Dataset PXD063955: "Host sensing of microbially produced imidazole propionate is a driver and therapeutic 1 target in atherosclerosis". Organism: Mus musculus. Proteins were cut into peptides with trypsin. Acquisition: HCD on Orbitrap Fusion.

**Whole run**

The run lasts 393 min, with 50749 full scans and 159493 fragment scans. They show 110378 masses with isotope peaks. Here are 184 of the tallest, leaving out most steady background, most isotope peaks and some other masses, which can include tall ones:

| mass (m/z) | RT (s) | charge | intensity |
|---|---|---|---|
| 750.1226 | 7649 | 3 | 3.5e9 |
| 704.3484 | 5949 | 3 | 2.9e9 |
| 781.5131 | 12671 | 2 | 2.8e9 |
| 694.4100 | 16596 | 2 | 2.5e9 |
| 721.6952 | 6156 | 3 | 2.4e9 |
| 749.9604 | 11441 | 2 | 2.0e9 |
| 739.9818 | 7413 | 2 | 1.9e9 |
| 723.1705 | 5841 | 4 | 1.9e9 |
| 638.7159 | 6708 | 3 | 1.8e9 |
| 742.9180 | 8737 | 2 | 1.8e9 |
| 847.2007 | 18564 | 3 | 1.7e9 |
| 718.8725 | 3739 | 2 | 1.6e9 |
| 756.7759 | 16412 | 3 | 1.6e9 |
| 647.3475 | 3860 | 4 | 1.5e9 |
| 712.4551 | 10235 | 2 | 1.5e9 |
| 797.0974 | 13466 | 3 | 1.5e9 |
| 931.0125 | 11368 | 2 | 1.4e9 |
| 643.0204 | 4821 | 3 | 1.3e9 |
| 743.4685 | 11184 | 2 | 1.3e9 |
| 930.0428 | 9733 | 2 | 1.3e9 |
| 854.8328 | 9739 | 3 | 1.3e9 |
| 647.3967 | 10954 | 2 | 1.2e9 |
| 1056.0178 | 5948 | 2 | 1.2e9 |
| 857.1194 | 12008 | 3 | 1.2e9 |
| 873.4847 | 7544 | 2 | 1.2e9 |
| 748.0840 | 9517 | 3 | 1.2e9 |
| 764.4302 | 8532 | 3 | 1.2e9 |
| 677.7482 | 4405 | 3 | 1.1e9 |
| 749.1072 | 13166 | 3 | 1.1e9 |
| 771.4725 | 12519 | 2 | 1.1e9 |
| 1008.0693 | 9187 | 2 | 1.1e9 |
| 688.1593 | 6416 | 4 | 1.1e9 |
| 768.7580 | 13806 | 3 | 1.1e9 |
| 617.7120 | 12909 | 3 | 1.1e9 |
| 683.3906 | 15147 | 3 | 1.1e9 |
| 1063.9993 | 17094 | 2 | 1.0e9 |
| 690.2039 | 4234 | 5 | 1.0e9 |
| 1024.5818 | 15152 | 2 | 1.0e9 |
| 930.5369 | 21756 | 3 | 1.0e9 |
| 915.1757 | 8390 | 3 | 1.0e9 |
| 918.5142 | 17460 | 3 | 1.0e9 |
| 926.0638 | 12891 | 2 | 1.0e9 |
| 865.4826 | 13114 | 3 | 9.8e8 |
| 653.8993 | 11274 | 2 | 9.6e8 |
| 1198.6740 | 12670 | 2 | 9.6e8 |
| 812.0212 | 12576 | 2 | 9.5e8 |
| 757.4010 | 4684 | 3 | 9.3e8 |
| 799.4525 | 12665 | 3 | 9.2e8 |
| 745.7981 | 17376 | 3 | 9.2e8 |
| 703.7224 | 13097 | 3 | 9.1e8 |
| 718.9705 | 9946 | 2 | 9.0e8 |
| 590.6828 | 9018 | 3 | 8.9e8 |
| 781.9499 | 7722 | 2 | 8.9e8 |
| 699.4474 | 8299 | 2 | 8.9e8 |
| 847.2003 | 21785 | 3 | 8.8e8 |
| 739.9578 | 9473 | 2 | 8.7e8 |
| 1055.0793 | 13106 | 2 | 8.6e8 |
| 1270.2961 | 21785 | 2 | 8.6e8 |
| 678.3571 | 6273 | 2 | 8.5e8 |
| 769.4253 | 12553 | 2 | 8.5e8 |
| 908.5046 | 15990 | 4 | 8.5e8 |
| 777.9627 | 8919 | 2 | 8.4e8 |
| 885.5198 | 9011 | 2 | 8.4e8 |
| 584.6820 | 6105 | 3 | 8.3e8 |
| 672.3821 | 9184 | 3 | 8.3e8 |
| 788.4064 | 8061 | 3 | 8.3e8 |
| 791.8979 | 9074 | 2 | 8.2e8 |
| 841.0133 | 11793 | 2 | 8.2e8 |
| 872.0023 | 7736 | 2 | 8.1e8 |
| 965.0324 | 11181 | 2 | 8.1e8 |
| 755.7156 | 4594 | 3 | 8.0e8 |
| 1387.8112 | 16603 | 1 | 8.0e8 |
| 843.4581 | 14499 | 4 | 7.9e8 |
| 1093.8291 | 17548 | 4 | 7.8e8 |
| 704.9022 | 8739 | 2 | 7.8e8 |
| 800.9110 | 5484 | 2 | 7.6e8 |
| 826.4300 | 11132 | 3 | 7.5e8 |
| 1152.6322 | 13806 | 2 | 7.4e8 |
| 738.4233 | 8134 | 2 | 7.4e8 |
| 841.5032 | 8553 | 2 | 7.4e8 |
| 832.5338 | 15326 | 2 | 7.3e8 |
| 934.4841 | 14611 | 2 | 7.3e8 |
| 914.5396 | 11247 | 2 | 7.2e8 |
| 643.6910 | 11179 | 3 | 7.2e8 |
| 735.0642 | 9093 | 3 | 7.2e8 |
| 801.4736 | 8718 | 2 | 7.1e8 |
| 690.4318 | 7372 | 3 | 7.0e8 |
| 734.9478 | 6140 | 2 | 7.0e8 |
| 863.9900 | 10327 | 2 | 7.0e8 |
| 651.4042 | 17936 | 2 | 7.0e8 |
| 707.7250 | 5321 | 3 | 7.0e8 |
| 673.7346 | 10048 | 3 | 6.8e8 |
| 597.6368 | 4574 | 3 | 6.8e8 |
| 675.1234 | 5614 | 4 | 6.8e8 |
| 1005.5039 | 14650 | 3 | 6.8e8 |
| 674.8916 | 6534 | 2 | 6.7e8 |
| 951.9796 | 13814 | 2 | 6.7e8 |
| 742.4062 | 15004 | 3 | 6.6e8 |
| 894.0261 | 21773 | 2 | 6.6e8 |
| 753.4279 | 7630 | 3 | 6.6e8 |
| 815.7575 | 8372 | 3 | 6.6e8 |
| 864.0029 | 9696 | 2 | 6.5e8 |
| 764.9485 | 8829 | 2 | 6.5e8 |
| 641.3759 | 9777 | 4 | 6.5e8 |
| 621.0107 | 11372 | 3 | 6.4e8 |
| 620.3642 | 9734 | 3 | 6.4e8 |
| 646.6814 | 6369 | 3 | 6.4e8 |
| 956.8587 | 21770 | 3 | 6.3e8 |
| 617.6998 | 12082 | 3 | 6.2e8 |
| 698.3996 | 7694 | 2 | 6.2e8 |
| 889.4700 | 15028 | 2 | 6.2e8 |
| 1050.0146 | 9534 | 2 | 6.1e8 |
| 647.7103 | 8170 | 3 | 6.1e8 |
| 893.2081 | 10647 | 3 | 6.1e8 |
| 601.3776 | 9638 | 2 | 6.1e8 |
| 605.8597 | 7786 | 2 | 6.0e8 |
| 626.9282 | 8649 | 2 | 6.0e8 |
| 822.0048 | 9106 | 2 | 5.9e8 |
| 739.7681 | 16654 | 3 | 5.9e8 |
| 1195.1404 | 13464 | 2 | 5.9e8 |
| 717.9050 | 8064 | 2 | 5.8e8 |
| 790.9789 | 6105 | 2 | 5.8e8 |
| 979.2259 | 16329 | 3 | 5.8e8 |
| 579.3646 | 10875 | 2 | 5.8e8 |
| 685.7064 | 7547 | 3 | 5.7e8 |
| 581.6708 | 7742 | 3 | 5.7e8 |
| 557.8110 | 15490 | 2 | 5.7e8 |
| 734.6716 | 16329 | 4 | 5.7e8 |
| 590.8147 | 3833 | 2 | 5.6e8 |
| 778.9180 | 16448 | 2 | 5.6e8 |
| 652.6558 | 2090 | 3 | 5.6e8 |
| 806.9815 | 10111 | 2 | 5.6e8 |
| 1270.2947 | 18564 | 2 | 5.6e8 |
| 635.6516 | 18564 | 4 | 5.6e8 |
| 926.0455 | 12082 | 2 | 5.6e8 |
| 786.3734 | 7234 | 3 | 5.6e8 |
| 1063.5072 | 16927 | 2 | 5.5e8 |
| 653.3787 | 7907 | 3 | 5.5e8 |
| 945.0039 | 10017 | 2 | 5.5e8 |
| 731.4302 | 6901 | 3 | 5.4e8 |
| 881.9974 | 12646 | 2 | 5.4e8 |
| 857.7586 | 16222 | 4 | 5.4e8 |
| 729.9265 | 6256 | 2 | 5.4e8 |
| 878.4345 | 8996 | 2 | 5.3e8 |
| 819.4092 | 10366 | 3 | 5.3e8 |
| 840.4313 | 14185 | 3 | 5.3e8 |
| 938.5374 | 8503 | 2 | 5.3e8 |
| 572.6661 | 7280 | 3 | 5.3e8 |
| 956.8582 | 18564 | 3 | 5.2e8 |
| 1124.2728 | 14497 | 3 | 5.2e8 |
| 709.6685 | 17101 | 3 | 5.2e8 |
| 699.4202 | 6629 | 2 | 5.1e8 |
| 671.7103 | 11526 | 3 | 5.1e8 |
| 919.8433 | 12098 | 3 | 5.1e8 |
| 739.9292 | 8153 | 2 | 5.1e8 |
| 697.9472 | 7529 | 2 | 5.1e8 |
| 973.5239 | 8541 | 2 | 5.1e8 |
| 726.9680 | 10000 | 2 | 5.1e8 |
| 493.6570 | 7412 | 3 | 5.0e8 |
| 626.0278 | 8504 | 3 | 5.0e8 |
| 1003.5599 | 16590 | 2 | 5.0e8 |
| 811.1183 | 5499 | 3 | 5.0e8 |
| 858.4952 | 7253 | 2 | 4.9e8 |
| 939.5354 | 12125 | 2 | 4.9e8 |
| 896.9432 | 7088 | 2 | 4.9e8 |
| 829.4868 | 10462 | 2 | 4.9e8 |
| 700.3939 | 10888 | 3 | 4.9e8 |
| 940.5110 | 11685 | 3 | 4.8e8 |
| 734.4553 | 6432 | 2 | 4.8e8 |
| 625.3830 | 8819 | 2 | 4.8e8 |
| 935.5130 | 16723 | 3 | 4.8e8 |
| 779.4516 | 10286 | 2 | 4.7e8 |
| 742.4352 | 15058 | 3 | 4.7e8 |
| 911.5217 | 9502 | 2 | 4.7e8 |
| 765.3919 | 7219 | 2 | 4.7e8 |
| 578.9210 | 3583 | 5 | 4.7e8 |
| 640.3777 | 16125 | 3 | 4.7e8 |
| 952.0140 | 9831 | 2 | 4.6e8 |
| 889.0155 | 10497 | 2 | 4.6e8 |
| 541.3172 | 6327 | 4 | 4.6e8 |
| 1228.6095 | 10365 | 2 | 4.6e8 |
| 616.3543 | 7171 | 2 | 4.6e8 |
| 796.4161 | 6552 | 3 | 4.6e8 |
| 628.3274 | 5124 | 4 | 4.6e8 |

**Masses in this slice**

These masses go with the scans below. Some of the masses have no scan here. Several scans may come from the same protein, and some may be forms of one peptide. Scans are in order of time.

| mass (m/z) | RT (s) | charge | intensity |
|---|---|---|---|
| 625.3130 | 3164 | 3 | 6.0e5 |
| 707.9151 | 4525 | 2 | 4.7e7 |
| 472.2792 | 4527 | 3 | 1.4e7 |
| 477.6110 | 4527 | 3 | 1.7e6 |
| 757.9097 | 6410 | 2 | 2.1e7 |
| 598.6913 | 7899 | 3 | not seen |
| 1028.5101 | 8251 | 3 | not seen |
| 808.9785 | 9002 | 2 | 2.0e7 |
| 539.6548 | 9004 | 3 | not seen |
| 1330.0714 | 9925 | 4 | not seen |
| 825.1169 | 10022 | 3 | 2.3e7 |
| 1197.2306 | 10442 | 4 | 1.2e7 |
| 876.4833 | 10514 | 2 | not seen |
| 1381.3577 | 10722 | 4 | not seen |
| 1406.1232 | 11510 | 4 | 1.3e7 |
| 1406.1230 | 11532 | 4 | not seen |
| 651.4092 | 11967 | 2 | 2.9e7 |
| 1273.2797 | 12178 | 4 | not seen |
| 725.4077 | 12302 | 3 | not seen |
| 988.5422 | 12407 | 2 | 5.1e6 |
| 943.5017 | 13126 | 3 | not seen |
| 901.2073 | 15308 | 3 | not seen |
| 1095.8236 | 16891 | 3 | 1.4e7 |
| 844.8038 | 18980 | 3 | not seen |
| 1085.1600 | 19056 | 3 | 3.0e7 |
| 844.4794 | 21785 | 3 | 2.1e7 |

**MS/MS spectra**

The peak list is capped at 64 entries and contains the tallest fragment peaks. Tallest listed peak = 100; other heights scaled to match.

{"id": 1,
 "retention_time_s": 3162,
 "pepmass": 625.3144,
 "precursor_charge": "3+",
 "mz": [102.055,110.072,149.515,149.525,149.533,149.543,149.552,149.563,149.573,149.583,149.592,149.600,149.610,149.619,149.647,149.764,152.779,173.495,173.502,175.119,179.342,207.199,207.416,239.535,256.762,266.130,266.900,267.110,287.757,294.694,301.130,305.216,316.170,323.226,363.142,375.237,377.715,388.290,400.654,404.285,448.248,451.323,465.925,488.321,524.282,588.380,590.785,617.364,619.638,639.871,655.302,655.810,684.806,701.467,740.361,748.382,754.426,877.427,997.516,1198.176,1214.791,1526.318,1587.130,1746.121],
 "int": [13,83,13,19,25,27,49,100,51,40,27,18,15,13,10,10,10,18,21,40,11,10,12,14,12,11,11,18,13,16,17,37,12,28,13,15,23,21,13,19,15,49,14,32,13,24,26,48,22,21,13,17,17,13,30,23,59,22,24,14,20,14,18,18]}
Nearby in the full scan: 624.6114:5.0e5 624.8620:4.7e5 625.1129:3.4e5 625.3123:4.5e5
Best candidate: [TMTpro]-VDNDENEHQ[Deamidated]LSLR
Probability: 99%
Other contenders: none in contention
Source protein: Nucleophosmin (Npm1, Q61937)
Fragment annotation:
110.072: imm. H
754.426: y6+
617.364: y5+
175.119: y1+
305.216: intact tag
488.321: y4+
997.516: y8+
748.382: b4+
377.715: y6++
619.638: precursor-NH3+++
877.427: b5+
404.285: b1+
684.806: b9-H2O++
375.237: y3+
102.055: imm. E

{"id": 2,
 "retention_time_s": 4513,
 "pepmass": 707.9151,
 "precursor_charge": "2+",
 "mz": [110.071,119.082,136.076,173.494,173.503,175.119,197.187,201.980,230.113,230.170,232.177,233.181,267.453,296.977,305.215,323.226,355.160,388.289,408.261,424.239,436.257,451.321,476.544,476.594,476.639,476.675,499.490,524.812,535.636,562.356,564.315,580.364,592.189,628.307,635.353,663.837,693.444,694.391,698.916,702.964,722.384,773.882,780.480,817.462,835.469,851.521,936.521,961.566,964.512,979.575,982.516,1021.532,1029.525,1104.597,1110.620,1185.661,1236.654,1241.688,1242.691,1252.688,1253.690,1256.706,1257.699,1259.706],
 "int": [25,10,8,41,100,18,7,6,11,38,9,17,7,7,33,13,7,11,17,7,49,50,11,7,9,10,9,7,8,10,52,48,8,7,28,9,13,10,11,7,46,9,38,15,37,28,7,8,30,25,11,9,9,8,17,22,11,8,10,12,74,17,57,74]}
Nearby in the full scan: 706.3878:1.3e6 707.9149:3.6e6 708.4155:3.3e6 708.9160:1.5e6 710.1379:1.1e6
Best candidate: [TMTpro]-MQASIEK[TMTpro]
Probability: 99%
Other contenders: none in contention
Source protein: Nucleophosmin (Npm1, Q61937)
Fragment annotation:
564.315: b2+
451.321: y1+
436.257: b1+
580.364: y2+
722.384: b4+
780.480: y4+
835.469: b5+
305.215: intact tag
964.512: b6+
635.353: b3+
851.521: y5+
979.575: y6+
408.261: a1+
817.462: b5-H2O+
693.444: y3+
698.916: precursor-H2O++
694.391: a4+
562.356: y2-H2O+
961.566: y6-H2O+
936.521: a6+

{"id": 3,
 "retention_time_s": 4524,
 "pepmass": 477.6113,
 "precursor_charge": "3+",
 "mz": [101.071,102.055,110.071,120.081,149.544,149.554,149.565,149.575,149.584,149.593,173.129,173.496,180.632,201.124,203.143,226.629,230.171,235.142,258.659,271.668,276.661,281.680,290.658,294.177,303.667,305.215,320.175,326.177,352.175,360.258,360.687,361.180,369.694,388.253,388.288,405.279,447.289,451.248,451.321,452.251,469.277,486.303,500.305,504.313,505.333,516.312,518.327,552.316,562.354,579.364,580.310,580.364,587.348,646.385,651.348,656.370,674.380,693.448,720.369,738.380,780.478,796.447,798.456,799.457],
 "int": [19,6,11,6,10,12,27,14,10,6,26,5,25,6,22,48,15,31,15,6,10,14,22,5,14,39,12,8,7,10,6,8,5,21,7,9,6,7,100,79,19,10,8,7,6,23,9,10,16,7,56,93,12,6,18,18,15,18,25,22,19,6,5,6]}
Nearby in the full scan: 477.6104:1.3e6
Relative to scan 2, this peptide measures about 16.00 Da heavier. Shared peaks include that scan's y1+, y2+, y3+ and y4+. Moved by the same mass: that scan's b1+ to 452.251, b2+ to 580.310, b3+ to 651.348, b4+ to 738.380.
Best candidate: [TMTpro]-M[Oxidation]QASIEK[TMTpro]
Probability: 99%
Other contenders: none in contention
Source protein: Nucleophosmin (Npm1, Q61937)
Fragment annotation:
451.321: y1+
580.364: y2+
452.251: b1+
580.310: b2+
305.215: intact tag
173.129: int SI-CO
720.369: b4-H2O+
516.312: b2-CH4SO+
738.380: b4+
101.071: imm. Q
780.478: y4+
693.448: y3+
651.348: b3+
562.354: y2-H2O+
674.380: b4-CH4SO+
281.680: y2-H2O++
587.348: b3-CH4SO+
552.316: a2+
201.124: int SI
102.055: imm. E

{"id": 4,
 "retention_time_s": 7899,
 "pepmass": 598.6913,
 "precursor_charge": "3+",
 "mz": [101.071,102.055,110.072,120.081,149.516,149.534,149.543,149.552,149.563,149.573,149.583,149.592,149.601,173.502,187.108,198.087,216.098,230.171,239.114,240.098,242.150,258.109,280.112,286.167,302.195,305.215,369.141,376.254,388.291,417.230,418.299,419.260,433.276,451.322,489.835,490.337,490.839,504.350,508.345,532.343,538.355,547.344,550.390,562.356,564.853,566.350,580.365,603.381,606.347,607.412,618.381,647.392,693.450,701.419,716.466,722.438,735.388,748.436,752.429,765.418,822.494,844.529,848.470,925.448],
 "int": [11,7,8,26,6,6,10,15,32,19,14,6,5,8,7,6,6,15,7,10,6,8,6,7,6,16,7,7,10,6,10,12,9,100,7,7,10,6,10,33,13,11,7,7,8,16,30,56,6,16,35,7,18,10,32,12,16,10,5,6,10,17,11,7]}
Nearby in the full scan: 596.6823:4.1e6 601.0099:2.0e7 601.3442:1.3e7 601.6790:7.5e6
Best candidate: [TMTpro]-NIAIQQELEK[TMTpro]
Probability: 99%
Other contenders: none in contention
Source protein: STAM-binding protein (Stambp, Q9CQ26)
Fragment annotation:
451.322: y1+
603.381: b3+
532.343: b2+
716.466: b4+
580.365: y2+
693.450: y3+
844.529: b5+
305.215: intact tag
419.260: b1+
101.071: imm. Q
822.494: y4+
562.356: y2-H2O+
102.055: imm. E
504.350: a2+
Probable co-eluting peptide: [TMTpro]-LEAM[Oxidation]C[Carbamidomethyl]FDGVK[TMTpro] [z=3] - b2+ 547.344, y2+ 550.390, y3+ 607.412, b3+ 618.381, y4+ 722.438, b4+ 765.418, b5+ 925.448

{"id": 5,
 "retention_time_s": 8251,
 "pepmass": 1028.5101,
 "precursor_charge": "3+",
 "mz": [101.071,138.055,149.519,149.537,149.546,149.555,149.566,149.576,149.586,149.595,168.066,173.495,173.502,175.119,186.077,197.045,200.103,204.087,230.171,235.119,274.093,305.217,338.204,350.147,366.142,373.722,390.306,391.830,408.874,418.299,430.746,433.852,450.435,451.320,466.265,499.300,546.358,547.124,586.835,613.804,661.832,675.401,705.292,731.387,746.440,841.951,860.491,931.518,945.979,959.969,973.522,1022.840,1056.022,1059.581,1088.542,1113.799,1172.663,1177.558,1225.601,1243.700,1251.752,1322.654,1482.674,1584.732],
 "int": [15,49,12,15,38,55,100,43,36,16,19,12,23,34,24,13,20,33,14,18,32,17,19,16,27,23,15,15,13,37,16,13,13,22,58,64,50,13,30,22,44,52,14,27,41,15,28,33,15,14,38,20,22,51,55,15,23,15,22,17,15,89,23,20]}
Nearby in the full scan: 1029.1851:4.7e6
Best candidate: [TMTpro]-LQEANAQLAEQTC[Carbamidomethyl]PHDLEMTPVQR
Probability: 99%
Other contenders: none in contention
Source protein: Lethal(2) giant larvae protein homolog 1 (Llgl1, Q80Y17)
Fragment annotation:
1322.654: y11+
499.300: y4+
1088.542: y9+
675.401: b3+
1059.581: b7+
546.358: b2+
661.832: y11++
746.440: b4+
973.522: y8+
418.299: b1+
175.119: y1+
931.518: b6+
731.387: y6+
1482.674: y12+
1172.663: b8+
1056.022: b16++
1225.601: y10+
1022.840: precursor-NH3+++
200.103: int AQ
235.119: int PH
305.217: intact tag
1243.700: b9+
350.147: int PHD
101.071: imm. Q
390.306: a1+

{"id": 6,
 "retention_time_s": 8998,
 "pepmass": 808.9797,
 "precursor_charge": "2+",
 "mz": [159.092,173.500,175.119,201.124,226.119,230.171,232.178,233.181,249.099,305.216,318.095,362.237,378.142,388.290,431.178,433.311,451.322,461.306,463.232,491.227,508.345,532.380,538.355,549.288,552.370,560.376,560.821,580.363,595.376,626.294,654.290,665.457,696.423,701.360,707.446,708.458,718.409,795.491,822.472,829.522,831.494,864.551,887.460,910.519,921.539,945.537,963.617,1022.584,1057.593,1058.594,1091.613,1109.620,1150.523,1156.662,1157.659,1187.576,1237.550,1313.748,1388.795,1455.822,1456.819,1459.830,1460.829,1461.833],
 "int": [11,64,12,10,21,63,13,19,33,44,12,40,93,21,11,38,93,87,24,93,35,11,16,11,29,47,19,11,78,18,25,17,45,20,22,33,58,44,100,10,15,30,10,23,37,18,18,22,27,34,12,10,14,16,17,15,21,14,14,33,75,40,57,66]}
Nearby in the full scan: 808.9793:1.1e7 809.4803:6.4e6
Best candidate: [TMTpro]-GVVFDVTSGK[TMTpro]
Probability: 99%
Other contenders: none in contention
Source protein: Neudesin (Nenf, Q9CQ45)
Fragment annotation:
822.472: b5+
451.322: y1+
461.306: b2+
595.376: y3+
560.376: b3+
696.423: y4+
305.216: intact tag
795.491: y5+
362.237: b1+
433.311: a2+
921.539: b6+
508.345: y2+
1058.594: y7+ isotope
1057.593: y7+
910.519: y6+
1022.584: b7+
707.446: b4+
1157.659: y8+ isotope
1156.662: y8+
1091.613: b8-H2O+
532.380: a3+
1109.620: b8+

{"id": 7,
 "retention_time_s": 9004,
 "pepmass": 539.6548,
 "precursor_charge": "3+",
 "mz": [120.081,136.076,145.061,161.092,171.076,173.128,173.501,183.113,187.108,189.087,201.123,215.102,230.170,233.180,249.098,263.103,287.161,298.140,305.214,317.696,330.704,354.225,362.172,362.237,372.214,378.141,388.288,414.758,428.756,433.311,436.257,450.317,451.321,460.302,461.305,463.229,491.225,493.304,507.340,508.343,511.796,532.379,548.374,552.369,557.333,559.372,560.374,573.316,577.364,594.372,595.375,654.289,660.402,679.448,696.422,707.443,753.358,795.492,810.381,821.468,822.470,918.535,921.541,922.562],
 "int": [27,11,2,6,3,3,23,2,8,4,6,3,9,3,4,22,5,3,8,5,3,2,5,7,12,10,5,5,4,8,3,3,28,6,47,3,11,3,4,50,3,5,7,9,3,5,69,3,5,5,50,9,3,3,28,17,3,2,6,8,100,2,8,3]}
Same neutral mass as scan 6, in a different charge state and at about the same time. The peaks in common include scan 6's b4+, b5+, b6+, y1+, y2+, y3+, y4+ and y5+.
Best candidate: [TMTpro]-GVVFDVTSGK[TMTpro]
Probability: 99%
Other contenders: none in contention
Source protein: Neudesin (Nenf, Q9CQ45)
Fragment annotation:
822.470: b5+
560.374: b3+
508.343: y2+
595.375: y3+
461.305: b2+
451.321: y1+
696.422: y4+
120.081: imm. F
263.103: int FD
707.443: b4+
305.214: intact tag
921.541: b6+
433.311: a2+
187.108: int DV-CO
362.237: b1+
161.092: int TS-CO
201.123: int VT
362.172: int VFD
532.379: a3+
577.364: y3-H2O+
189.087: int TS
171.076: int TS-H2O
679.448: a4+
215.102: int DV
173.128: int VT-CO
795.492: y5+
183.113: int VT-H2O
145.061: int SG

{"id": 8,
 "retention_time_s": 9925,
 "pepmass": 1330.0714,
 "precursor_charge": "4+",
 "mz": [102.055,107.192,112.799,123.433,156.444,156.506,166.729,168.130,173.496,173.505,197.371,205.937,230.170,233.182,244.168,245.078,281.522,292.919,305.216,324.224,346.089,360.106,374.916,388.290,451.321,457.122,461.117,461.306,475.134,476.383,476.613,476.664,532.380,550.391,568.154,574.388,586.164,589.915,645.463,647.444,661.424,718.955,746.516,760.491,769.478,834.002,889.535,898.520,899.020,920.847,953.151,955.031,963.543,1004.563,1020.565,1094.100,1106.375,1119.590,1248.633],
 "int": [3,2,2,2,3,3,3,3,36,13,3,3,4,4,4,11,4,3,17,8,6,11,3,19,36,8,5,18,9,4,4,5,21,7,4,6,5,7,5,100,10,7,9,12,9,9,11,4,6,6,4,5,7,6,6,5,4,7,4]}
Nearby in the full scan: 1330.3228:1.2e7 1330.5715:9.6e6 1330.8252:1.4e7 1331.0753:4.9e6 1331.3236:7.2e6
Best candidate: VK[TMTpro]LDEDDEDDDEDDEDDEDDDDDDFDEEETEEK[TMTpro]VPVK[TMTpro]
Probability: 99%
Other contenders: none in contention
Source protein: Nucleophosmin (Npm1, Q61937)
Fragment annotation:
647.444: y3+
451.321: y1+
532.380: b2+
305.216: intact tag
760.491: b4+
889.535: b5+
360.106: int DED
245.078: int DE
661.424: int K[TMTpro]LD
769.478: y8++
834.002: y9++
475.134: int DEDD
746.516: y4+
324.224: y3++
550.391: y2+
589.915: y5++
718.955: y7++
1119.590: b7+
1004.563: b6+
899.020: y10++ isotope
346.089: int DDD
1020.565: y12++
645.463: b3+
461.117: int DDDD
1094.100: y13++
1248.633: b8+
898.520: y10++
102.055: imm. E

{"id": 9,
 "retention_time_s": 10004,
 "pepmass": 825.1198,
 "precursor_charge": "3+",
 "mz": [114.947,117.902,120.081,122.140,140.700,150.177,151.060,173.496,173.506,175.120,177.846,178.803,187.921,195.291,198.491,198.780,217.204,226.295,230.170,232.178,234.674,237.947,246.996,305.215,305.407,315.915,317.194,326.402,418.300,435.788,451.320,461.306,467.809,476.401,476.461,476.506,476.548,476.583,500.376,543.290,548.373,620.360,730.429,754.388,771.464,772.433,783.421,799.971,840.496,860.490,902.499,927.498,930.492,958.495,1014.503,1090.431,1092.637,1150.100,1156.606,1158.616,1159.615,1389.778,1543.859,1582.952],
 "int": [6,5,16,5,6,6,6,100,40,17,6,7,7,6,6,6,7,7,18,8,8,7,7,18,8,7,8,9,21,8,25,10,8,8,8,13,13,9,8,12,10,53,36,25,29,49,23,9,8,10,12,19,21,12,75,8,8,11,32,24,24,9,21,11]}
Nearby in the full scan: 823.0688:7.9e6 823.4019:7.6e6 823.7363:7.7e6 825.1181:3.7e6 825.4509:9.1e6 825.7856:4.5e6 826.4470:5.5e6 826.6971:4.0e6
Best candidate: [TMTpro]-LSDYFPK[TMTpro]PYPNPEAAR
Probability: 99%
Other contenders: none in contention
Source protein: Cytochrome c1, heme protein, mitochondrial (Cyc1, Q9D0M3)
Fragment annotation:
1014.503: y9+
620.360: b3+
772.433: y11++
730.429: b7++
754.388: y7+
783.421: b4+
1543.859: y11+
418.300: b1+
930.492: b5+
927.498: y13++
305.215: intact tag
175.120: y1+
120.081: imm. F
543.290: y5+
902.499: a5+
860.490: b9++
317.194: y3+
840.496: int YFPK[TMTpro]

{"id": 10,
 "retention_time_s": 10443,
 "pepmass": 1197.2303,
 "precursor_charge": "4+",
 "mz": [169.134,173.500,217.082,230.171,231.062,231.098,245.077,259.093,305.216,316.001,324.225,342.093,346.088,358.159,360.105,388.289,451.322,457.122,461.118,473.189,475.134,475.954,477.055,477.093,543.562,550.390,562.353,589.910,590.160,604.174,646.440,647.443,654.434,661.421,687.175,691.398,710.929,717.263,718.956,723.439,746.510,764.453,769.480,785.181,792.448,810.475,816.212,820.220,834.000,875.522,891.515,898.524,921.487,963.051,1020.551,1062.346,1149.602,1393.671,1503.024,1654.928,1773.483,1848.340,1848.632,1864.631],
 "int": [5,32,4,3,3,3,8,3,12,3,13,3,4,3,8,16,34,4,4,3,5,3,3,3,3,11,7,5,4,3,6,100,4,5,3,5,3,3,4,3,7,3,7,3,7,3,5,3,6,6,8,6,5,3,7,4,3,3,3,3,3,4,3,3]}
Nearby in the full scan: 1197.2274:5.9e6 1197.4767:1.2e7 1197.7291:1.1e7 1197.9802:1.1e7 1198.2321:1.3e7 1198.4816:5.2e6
Compared with scan 8, the neutral mass is about 531.36 Da lighter. Shared peaks include scan 8's y3++, y4+, y5++, y7++, y8++, y9++, y10++ and y12++. Moved by the same mass: that scan's b6+ to 473.189 (b4+ here), b8+ to 717.263 (b6+ here).
Best candidate: LDEDDEDDDEDDEDDEDDDDDDFDEEETEEK[TMTpro]VPVK[TMTpro]
Probability: 90%
Other contenders: none in contention
Source protein: Nucleophosmin (Npm1, Q61937)
Fragment annotation:
647.443: y3+
451.322: y1+
324.225: y3++
305.216: intact tag
550.390: y2+
245.077: int DE
360.105: int DED
769.480: y8++
1020.551: y12++
562.353: int EK[TMTpro]
792.448: int TEEK[TMTpro]
746.510: y4+
898.524: y10++
834.000: y9++
691.398: int EEK[TMTpro]
661.421: int EK[TMTpro]V
589.910: y5++
475.134: int DEDD
718.956: y7++
461.118: int DDDD
654.434: y6++
1062.346: b9+
217.082: int DE-CO
346.088: int DDD
342.093: int DED-H2O
259.093: int EE
231.062: int DD
473.189: b4+
717.263: b6+
963.051: y11++
231.098: int ET
358.159: b3+

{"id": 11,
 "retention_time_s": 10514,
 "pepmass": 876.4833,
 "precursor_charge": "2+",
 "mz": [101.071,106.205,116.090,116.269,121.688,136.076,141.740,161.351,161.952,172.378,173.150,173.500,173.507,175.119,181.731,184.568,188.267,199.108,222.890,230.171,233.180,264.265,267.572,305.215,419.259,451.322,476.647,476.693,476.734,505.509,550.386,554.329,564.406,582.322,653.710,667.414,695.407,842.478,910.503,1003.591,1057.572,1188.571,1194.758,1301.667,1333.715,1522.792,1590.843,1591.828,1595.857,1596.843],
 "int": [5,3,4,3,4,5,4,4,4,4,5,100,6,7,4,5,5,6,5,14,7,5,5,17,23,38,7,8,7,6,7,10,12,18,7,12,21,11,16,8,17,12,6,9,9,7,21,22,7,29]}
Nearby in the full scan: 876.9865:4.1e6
Best candidate: [TMTpro]-NYLFGC[Carbamidomethyl]ELK[TMTpro]
Probability: 99%
Other contenders: none in contention
Source protein: Nucleophosmin (Npm1, Q61937)
Fragment annotation:
451.322: y1+
419.259: b1+
695.407: b3+
582.322: b2+
305.215: intact tag
1057.572: y6+
910.503: y5+
1188.571: b7+
564.406: y2+
667.414: a3+
842.478: b4+
554.329: a2+
1333.715: y8+
1301.667: b8+
136.076: imm. Y

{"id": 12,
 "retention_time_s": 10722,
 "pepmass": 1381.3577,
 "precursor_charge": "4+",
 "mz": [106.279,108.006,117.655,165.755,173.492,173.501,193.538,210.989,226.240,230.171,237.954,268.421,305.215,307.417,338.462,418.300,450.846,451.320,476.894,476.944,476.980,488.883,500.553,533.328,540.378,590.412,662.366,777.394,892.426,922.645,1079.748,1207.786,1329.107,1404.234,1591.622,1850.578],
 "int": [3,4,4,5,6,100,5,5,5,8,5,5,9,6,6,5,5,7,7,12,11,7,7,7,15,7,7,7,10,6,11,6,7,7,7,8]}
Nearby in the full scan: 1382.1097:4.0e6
Best candidate: [TMTpro]-LDEDDEDDDEDDEDDEDDDDDDFDEEETEEK[TMTpro]VPVK[TMTpro]K[TMTpro]
Probability: 60%
Other contenders: none in contention
Source protein: Nucleophosmin (Npm1, Q61937), if the peptide is right
Fragment annotation:
540.378: y4++
1079.748: y4+
892.426: b5+
305.215: intact tag
533.328: b2+
451.320: y1+
662.366: b3+
777.394: b4+
418.300: b1+

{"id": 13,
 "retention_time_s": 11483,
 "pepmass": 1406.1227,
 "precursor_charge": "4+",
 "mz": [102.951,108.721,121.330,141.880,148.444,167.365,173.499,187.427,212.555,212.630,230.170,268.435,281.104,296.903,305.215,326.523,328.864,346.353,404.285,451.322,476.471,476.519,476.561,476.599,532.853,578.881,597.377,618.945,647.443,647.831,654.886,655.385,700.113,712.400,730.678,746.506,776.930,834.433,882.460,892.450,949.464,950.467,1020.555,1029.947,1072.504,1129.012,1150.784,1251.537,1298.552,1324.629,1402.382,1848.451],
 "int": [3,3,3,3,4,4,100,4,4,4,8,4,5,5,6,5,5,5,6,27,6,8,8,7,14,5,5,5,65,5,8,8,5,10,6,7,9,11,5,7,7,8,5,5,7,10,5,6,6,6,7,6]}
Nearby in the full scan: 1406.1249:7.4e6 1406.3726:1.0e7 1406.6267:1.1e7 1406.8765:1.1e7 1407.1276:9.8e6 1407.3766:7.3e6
Compared with scan 8, the neutral mass is about 304.21 Da heavier. The peaks in common include scan 8's y1+, y3+, y4+ and y12++.
Best candidate: [TMTpro]-VK[TMTpro]LDEDDEDDDEDDEDDEDDDDDDFDEEETEEK[TMTpro]VPVK[TMTpro]
Probability: 90%
Other contenders: none in contention
Source protein: Nucleophosmin (Npm1, Q61937)
Fragment annotation:
647.443: y3+
451.322: y1+
532.853: b4++
834.433: b9++
712.400: b7++
1129.012: b14++
776.930: b8++
655.385: b6++ isotope
654.886: b6++
949.464: b11++
746.506: y4+
305.215: intact tag
404.285: b1+
597.377: b5++
1020.555: y12++

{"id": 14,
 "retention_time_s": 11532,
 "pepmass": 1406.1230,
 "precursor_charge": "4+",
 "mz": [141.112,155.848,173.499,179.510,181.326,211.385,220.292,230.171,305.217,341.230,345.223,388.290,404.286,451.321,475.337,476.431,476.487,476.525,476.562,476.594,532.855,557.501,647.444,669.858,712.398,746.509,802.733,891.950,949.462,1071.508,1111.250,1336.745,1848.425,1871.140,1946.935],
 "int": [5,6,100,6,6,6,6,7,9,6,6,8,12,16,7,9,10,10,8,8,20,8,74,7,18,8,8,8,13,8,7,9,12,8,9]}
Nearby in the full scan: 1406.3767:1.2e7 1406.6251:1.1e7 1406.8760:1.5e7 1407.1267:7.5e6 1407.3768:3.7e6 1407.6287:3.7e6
Same precursor as scan 13. Recurring here: that scan's b1+, b4++, b7++, b11++, y1+, y3+ and y4+.
Best candidate: [TMTpro]-VK[TMTpro]LDEDDEDDDEDDEDDEDDDDDDFDEEETEEK[TMTpro]VPVK[TMTpro]
Probability: 90%
Other contenders: none in contention
Source protein: Nucleophosmin (Npm1, Q61937)
Fragment annotation:
647.444: y3+
532.855: b4++
712.398: b7++
451.321: y1+
949.462: b11++
404.286: b1+
305.217: intact tag
746.509: y4+
891.950: b10++
1071.508: b13++
475.337: b3++

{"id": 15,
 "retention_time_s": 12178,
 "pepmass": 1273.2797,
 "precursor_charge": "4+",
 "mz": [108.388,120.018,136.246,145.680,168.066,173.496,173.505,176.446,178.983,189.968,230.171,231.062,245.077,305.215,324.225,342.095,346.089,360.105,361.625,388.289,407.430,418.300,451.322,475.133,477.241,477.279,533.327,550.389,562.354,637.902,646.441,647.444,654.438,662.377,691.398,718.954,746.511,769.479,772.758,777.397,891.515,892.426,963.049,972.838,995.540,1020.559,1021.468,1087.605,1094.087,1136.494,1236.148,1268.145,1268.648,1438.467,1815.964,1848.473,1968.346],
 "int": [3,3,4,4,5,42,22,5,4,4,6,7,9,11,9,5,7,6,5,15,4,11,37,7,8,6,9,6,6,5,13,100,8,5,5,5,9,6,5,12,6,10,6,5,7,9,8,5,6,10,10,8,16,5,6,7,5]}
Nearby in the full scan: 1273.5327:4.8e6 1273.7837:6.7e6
Against scan 10, this peptide measures about 304.20 Da heavier. Shared peaks include that scan's y3+, y3++, y4+, y6++, y7++, y8++, y11++ and y12++. Moved by the same mass: scan 10's b4+ to 777.397, b6+ to 1021.468.
Best candidate: [TMTpro]-LDEDDEDDDEDDEDDEDDDDDDFDEEETEEK[TMTpro]VPVK[TMTpro]
Probability: 99%
Other contenders: none in contention
Source protein: Nucleophosmin (Npm1, Q61937)
Fragment annotation:
647.444: y3+
451.322: y1+
777.397: b4+
418.300: b1+
305.215: intact tag
892.426: b5+
1136.494: b7+
1020.559: y12++
245.077: int DE
533.327: b2+
324.225: y3++
746.511: y4+
1021.468: b6+
654.438: y6++
231.062: int DD
475.133: int DEDD
346.089: int DDD
550.389: y2+
1094.087: y13++
769.479: y8++
963.049: y11++
562.354: int EK[TMTpro]
360.105: int DED
691.398: int EEK[TMTpro]
718.954: y7++
662.377: b3+
342.095: int DED-H2O

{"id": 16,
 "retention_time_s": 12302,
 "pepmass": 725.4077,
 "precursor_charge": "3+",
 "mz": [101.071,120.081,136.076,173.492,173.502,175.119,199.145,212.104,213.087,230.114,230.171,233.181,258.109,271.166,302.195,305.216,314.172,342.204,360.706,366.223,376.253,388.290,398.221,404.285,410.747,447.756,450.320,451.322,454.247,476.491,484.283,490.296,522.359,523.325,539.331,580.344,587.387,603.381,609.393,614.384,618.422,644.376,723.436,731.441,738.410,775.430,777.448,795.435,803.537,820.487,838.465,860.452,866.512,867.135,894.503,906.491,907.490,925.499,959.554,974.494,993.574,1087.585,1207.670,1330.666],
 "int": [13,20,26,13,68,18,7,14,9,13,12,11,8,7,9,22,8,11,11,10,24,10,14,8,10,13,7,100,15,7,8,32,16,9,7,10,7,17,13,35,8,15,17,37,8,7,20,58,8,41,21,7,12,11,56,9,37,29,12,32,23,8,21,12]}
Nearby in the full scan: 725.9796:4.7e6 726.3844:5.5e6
Best candidate: [TMTpro]-AGFTGGVVVDFPNSAK[TMTpro]
Probability: 99%
Other contenders: none in contention
Source protein: 18S rRNA (guanine-N(7))-methyltransferase (Bud23, Q9CY21)
Fragment annotation:
451.322: y1+
795.435: b6+
894.503: b7+
820.487: y5+
376.253: b1+
993.574: b8+
305.216: intact tag
1207.670: b10+
120.081: imm. F
723.436: y4+
522.359: y2+
609.393: y3+
866.512: a7+
580.344: b3+
410.747: y5++
314.172: int VVD
738.410: b5+
484.283: y6++

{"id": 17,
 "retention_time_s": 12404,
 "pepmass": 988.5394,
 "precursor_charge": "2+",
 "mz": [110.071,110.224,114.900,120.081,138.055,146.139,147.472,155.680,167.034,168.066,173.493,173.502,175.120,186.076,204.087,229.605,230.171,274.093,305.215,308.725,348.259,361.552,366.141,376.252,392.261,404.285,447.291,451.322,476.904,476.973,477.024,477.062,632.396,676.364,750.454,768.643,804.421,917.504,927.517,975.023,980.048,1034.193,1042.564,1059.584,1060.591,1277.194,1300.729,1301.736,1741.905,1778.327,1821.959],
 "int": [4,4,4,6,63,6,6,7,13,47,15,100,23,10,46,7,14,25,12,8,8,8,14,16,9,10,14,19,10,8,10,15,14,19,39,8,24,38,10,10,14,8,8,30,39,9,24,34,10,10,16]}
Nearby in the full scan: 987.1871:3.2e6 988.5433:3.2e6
Best candidate: [TMTpro]-AANN[Deamidated]GALPPDLSYIVR
Probability: 80%
Other contenders: none in contention
Source protein: Cytochrome c1, heme protein, mitochondrial (Cyc1, Q9D0M3), if the peptide is right
Fragment annotation:
750.454: y6+
1060.591: y9+ isotope
917.504: b7+
1301.736: y12+ isotope
1059.584: y9+
804.421: b6+
1300.729: y12+
175.120: y1+
676.364: b4+
376.252: b1+
447.291: b2+
305.215: intact tag
348.259: a1+
1042.564: y9-NH3+

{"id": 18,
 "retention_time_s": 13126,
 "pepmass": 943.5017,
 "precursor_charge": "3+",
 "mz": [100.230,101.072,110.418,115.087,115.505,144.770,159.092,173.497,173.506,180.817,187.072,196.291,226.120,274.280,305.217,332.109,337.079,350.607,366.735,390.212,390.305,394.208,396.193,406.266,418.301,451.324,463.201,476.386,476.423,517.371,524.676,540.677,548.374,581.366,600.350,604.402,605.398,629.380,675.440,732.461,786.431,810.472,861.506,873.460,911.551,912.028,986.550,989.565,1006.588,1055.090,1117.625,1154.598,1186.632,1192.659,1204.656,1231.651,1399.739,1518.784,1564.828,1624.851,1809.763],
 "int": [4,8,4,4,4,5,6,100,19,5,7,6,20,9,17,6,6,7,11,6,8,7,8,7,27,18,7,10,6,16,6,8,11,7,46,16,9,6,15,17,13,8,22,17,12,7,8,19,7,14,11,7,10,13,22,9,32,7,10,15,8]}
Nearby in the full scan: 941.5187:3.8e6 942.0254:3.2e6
Best candidate: [TMTpro]-IVSAGEQQSPQPASSALSWPITGGR
Probability: 99%
Other contenders: none in contention
Source protein: Lethal(2) giant larvae protein homolog 1 (Llgl1, Q80Y17)
Fragment annotation:
600.350: y6+
1399.739: y14+
418.301: b1+
861.506: b6+
1204.656: b9+
226.120: int PQ
989.565: b7+
732.461: b5+
873.460: y8+
305.217: intact tag
517.371: b2+
604.402: b3+
1624.851: y16+
675.440: b4+
786.431: y7+
1117.625: b8+
1231.651: y12+
390.305: a1+
986.550: y9+
101.072: imm. Q
394.208: int PQPA
187.072: int GE
390.212: y4+
159.092: imm. W

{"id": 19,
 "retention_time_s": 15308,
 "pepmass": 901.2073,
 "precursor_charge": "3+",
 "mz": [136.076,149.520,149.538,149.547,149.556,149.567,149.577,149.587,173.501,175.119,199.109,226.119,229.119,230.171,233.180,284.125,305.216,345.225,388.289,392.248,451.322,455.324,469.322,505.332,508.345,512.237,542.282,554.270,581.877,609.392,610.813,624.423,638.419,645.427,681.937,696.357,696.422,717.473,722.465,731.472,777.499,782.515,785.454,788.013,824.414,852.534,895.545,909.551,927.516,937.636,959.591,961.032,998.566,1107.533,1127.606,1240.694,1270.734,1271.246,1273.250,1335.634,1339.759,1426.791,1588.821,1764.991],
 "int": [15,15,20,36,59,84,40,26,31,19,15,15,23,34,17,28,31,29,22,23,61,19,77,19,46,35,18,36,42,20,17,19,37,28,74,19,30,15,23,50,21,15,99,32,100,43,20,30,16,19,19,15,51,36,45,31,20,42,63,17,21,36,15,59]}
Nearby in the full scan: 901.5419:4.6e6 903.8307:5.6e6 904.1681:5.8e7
Best candidate: [TMTpro]-SLK[TMTpro]PGALSVIENVPTIEGLR
Probability: 99%
Other contenders: none in contention
Source protein: STAM-binding protein (Stambp, Q9CQ26)
Fragment annotation:
785.454: y7+
469.322: b3++
681.937: b8++
1764.991: y17+
998.566: y9+
731.472: b9++
1127.606: y10+
852.534: b11++
581.877: b6++
638.419: b7++
1426.791: y13+
788.013: b10++
1240.694: y11+
305.216: intact tag
909.551: b12++
345.225: y3+
392.248: b1+
722.465: b9-H2O++
1339.759: y12+
937.636: b3+
505.332: b2+
175.119: y1+
199.109: int PT
226.119: int PGA

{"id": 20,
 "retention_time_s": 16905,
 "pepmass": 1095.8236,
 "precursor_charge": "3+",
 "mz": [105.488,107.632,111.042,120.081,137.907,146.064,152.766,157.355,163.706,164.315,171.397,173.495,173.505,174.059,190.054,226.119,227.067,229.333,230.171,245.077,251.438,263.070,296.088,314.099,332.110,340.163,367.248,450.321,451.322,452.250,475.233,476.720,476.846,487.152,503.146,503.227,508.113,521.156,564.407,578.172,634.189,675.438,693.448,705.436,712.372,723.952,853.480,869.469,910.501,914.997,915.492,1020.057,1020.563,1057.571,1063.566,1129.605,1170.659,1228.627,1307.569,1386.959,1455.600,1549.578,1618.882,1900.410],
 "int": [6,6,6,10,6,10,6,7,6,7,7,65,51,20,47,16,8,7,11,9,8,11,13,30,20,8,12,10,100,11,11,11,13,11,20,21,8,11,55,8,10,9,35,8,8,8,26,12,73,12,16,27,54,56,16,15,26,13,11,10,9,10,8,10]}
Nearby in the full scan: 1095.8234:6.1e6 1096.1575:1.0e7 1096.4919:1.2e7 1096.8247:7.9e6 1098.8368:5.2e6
Best candidate: [Acetyl]-M[Oxidation]EDSMDM[Oxidation]DMSPLRPQNYLFGC[Carbamidomethyl]ELK[TMTpro]
Probability: 45%
Other contenders: [Acetyl]-M[Oxidation]EDSMDMDM[Oxidation]SPLRPQNYLFGC[Carbamidomethyl]ELK[TMTpro], 45%; [Acetyl]-M[Oxidation]EDSM[Oxidation]DMDMSPLRPQNYLFGC[Carbamidomethyl]ELK[TMTpro], 5%
Source protein: Nucleophosmin (Npm1, Q61937)
Fragment annotation under the best match:
451.322: y1+
910.501: y5+
1057.571: y6+
564.407: y2+
1020.563: y14++ isotope
190.054: b1+
693.448: y3+
314.099: int EDS-H2O
1020.057: y14++
853.480: y4+
1170.659: y7+
503.227: int PQNY
503.146: b4-H2O+
332.110: int EDS
226.119: int PQ
915.492: y12++ isotope
367.248: int PLR
914.997: y12++
521.156: b4+
263.070: int DM[Oxidation]
634.189: b5-H2O+
120.081: imm. F
675.438: y3-H2O+
245.077: int ED
340.163: int PQN
227.067: int ED-H2O

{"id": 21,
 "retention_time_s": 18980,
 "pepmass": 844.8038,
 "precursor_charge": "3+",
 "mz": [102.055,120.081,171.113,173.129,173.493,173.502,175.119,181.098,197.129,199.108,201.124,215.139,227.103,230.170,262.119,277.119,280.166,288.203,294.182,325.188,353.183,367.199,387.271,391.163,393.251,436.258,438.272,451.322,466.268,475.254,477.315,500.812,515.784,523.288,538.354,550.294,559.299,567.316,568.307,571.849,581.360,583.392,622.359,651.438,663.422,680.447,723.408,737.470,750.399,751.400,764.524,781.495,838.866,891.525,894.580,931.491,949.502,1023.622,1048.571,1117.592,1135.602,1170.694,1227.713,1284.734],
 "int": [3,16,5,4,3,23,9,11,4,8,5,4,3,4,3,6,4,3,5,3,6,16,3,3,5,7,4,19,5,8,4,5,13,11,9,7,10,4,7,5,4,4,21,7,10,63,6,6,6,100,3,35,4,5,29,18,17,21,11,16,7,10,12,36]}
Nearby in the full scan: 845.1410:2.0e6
Best candidate: [TMTpro]-MSVQ[Deamidated]PTVSLGGFEITPPVVLR
Probability: 99%
Other contenders: none in contention
Source protein: Nucleophosmin (Npm1, Q61937)
Fragment annotation:
751.400: b4+
680.447: y6+
1284.734: y12+
781.495: y7+
894.580: y8+
1023.622: y9+
622.359: b3+
931.491: b6-H2O+
949.502: b6+
120.081: imm. F
1117.592: b8-H2O+
1227.713: y11+
1048.571: b7+
523.288: b2+
181.098: int PT-H2O
663.422: y6-NH3+
1170.694: y10+
175.119: y1+
199.108: int PT
1135.602: b8+
436.258: b1+
723.408: a4+
277.119: int FE
294.182: int PPV
171.113: int LG
201.124: int TV
393.251: int PPVV
173.129: int TV-CO
197.129: int PV
583.392: y5+
215.139: int IT
288.203: y2+
262.119: int GGF
387.271: y3+
102.055: imm. E
391.163: int GGFE
227.103: int Q[Deamidated]P

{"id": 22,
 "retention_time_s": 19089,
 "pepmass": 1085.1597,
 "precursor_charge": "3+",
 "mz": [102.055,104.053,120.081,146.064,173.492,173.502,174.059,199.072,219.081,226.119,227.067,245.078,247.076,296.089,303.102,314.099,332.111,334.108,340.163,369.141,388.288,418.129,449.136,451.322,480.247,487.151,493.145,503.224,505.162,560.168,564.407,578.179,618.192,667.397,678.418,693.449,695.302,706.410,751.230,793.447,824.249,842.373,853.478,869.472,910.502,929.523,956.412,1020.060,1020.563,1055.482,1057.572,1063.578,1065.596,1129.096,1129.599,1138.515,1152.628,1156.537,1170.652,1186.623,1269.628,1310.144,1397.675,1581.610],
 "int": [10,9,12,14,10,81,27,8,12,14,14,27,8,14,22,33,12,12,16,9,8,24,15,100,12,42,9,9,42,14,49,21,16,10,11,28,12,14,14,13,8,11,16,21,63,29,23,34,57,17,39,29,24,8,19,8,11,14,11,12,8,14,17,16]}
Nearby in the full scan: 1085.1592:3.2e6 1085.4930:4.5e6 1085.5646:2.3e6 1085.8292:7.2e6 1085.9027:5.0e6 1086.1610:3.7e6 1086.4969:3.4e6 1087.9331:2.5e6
Compared with scan 11, the neutral mass is about 1501.51 Da heavier. Shared peaks include that scan's y1+, y2+, y5+ and y6+.
Best candidate: [Acetyl]-MEDSMDMDMSPLRPQNYLFGC[Carbamidomethyl]ELK[TMTpro]
Probability: 99%
Other contenders: none in contention
Source protein: Nucleophosmin (Npm1, Q61937)
Fragment annotation:
451.322: y1+
910.502: y5+
1020.563: y14++ isotope
564.407: y2+
505.162: b4+
487.151: b4-H2O+
1057.572: y6+
1020.060: y14++
314.099: int EDS-H2O
1063.578: y15++
693.449: y3+
174.059: b1+
245.078: int ED
418.129: b3+
303.102: b2+
1129.599: y16++ isotope
340.163: int PQN
618.192: b5-H2O+
1581.610: b13+
853.478: y4+
449.136: int DSMD
227.067: int ED-H2O
226.119: int PQ
751.230: b6+
146.064: a1+
120.081: imm. F
219.081: int SM
334.108: int DSM
332.111: int EDS
1170.652: y7+
102.055: imm. E
104.053: imm. M
493.145: int MDMD
503.224: int PQNY
247.076: int MD
1129.096: y16++

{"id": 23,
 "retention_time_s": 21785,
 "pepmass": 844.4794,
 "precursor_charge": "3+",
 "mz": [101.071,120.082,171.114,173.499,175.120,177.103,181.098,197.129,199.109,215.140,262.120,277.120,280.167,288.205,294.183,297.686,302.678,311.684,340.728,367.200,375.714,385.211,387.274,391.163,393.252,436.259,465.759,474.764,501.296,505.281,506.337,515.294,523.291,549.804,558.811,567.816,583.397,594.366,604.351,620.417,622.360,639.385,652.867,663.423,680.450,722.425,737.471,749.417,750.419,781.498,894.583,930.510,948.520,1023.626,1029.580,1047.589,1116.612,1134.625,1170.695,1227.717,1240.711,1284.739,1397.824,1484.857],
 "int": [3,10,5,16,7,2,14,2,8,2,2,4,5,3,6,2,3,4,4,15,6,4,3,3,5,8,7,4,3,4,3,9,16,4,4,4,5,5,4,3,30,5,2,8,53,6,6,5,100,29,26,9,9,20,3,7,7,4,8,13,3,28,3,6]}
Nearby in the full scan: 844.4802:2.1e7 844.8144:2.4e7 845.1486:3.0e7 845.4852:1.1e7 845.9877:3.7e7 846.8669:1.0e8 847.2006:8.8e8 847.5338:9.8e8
Against scan 21, this peptide measures about 0.97 Da lighter. Recurring here: that scan's y5+, y6+, y7+, y8+, y9+, y10+, y11+ and y12+. Moved by the same mass: scan 21's b4+ to 750.419, b6+ to 948.520, b7+ to 1047.589, b8+ to 1134.625.
Best candidate: [TMTpro]-MSVQPTVSLGGFEITPPVVLR
Probability: 99%
Other contenders: none in contention
Source protein: Nucleophosmin (Npm1, Q61937)
Fragment annotation:
750.419: b4+
680.450: y6+
622.360: b3+
781.498: y7+
1284.739: y12+
894.583: y8+
1023.626: y9+
523.291: b2+
181.098: int PT-H2O
1227.717: y11+
120.082: imm. F
948.520: b6+
930.510: b6-H2O+
436.259: b1+
663.423: y6-NH3+
1170.695: y10+
199.109: int PT
1047.589: b7+
175.120: y1+
1116.612: b8-H2O+
1484.857: y14+
722.425: a4+
294.183: int PPV
171.114: int LG
393.252: int PPVV
594.366: a3+
583.397: y5+
1134.625: b8+
277.120: int FE
340.728: y6++
604.351: b3-H2O+
505.281: b2-H2O+
385.211: int PTVS
1397.824: y13+
1029.580: b7-H2O+
387.274: y3+
391.163: int GGFE
101.071: imm. Q
506.337: int PPVVL
288.205: y2+
262.120: int GGF
215.140: int IT
197.129: int PV

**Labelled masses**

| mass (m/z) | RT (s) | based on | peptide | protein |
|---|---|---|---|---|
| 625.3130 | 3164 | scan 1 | [TMTpro]-VDNDENEHQ[Deamidated]LSLR | Npm1 |
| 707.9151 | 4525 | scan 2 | [TMTpro]-MQASIEK[TMTpro] | Npm1 |
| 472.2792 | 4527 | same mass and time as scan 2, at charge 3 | [TMTpro]-MQASIEK[TMTpro] | Npm1 |
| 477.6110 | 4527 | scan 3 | [TMTpro]-M[Oxidation]QASIEK[TMTpro] | Npm1 |
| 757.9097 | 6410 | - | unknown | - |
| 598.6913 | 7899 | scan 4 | [TMTpro]-NIAIQQELEK[TMTpro] | Stambp |
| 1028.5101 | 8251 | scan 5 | [TMTpro]-LQEANAQLAEQTC[Carbamidomethyl]PHDLEMTPVQR | Llgl1 |
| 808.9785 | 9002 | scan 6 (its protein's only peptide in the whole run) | [TMTpro]-GVVFDVTSGK[TMTpro] | Nenf (rests on one peptide) |
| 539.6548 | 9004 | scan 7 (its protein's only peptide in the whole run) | [TMTpro]-GVVFDVTSGK[TMTpro] | Nenf (rests on one peptide) |
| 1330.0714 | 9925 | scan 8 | VK[TMTpro]LDEDDEDDDEDDEDDEDDDDDDFDEEETEEK[TMTpro]VPVK[TMTpro] | Npm1 |
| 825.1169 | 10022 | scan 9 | [TMTpro]-LSDYFPK[TMTpro]PYPNPEAAR | Cyc1 |
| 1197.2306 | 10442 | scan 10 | LDEDDEDDDEDDEDDEDDDDDDFDEEETEEK[TMTpro]VPVK[TMTpro] | Npm1 |
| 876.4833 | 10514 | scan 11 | [TMTpro]-NYLFGC[Carbamidomethyl]ELK[TMTpro] | Npm1 |
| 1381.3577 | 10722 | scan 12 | [TMTpro]-LDEDDEDDDEDDEDDEDDDDDDFDEEETEEK[TMTpro]VPVK[TMTpro]K[TMTpro] (uncertain) | Npm1, if the peptide is right |
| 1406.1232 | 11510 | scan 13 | [TMTpro]-VK[TMTpro]LDEDDEDDDEDDEDDEDDDDDDFDEEETEEK[TMTpro]VPVK[TMTpro] | Npm1 |
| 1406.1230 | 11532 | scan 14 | [TMTpro]-VK[TMTpro]LDEDDEDDDEDDEDDEDDDDDDFDEEETEEK[TMTpro]VPVK[TMTpro] | Npm1 |
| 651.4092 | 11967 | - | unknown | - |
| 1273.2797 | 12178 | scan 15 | [TMTpro]-LDEDDEDDDEDDEDDEDDDDDDFDEEETEEK[TMTpro]VPVK[TMTpro] | Npm1 |
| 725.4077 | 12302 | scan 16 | [TMTpro]-AGFTGGVVVDFPNSAK[TMTpro] | Bud23 |
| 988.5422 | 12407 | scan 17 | [TMTpro]-AANN[Deamidated]GALPPDLSYIVR (uncertain) | Cyc1, if the peptide is right |
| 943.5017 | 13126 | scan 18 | [TMTpro]-IVSAGEQQSPQPASSALSWPITGGR | Llgl1 |
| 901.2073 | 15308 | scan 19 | [TMTpro]-SLK[TMTpro]PGALSVIENVPTIEGLR | Stambp |
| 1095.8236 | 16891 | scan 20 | [Acetyl]-M[Oxidation]EDSMDM[Oxidation]DMSPLRPQNYLFGC[Carbamidomethyl]ELK[TMTpro] (site uncertain) | Npm1 |
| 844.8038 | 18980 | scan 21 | [TMTpro]-MSVQ[Deamidated]PTVSLGGFEITPPVVLR | Npm1 |
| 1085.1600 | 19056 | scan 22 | [Acetyl]-MEDSMDMDMSPLRPQNYLFGC[Carbamidomethyl]ELK[TMTpro] | Npm1 |
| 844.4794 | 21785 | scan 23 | [TMTpro]-MSVQPTVSLGGFEITPPVVLR | Npm1 |

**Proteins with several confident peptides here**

- Scans 1, 2, 3, 8, 10, 11, 13, 14, 15, 20, 21, 22 and 23: 7 peptides of Nucleophosmin (Npm1, Q61937). These scans cover residues 1-24, 33-45, 81-101, 156-192 and 249-255 of its 292 residues. Scan 12 may belong here too.
- Scans 4 and 19: 2 peptides of STAM-binding protein (Stambp, Q9CQ26). These scans cover residues 135-144 and 236-255 of its 424 residues.
- Scans 5 and 18: 2 peptides of Lethal(2) giant larvae protein homolog 1 (Llgl1, Q80Y17). These scans cover residues 411-435 and 684-707 of its 1036 residues.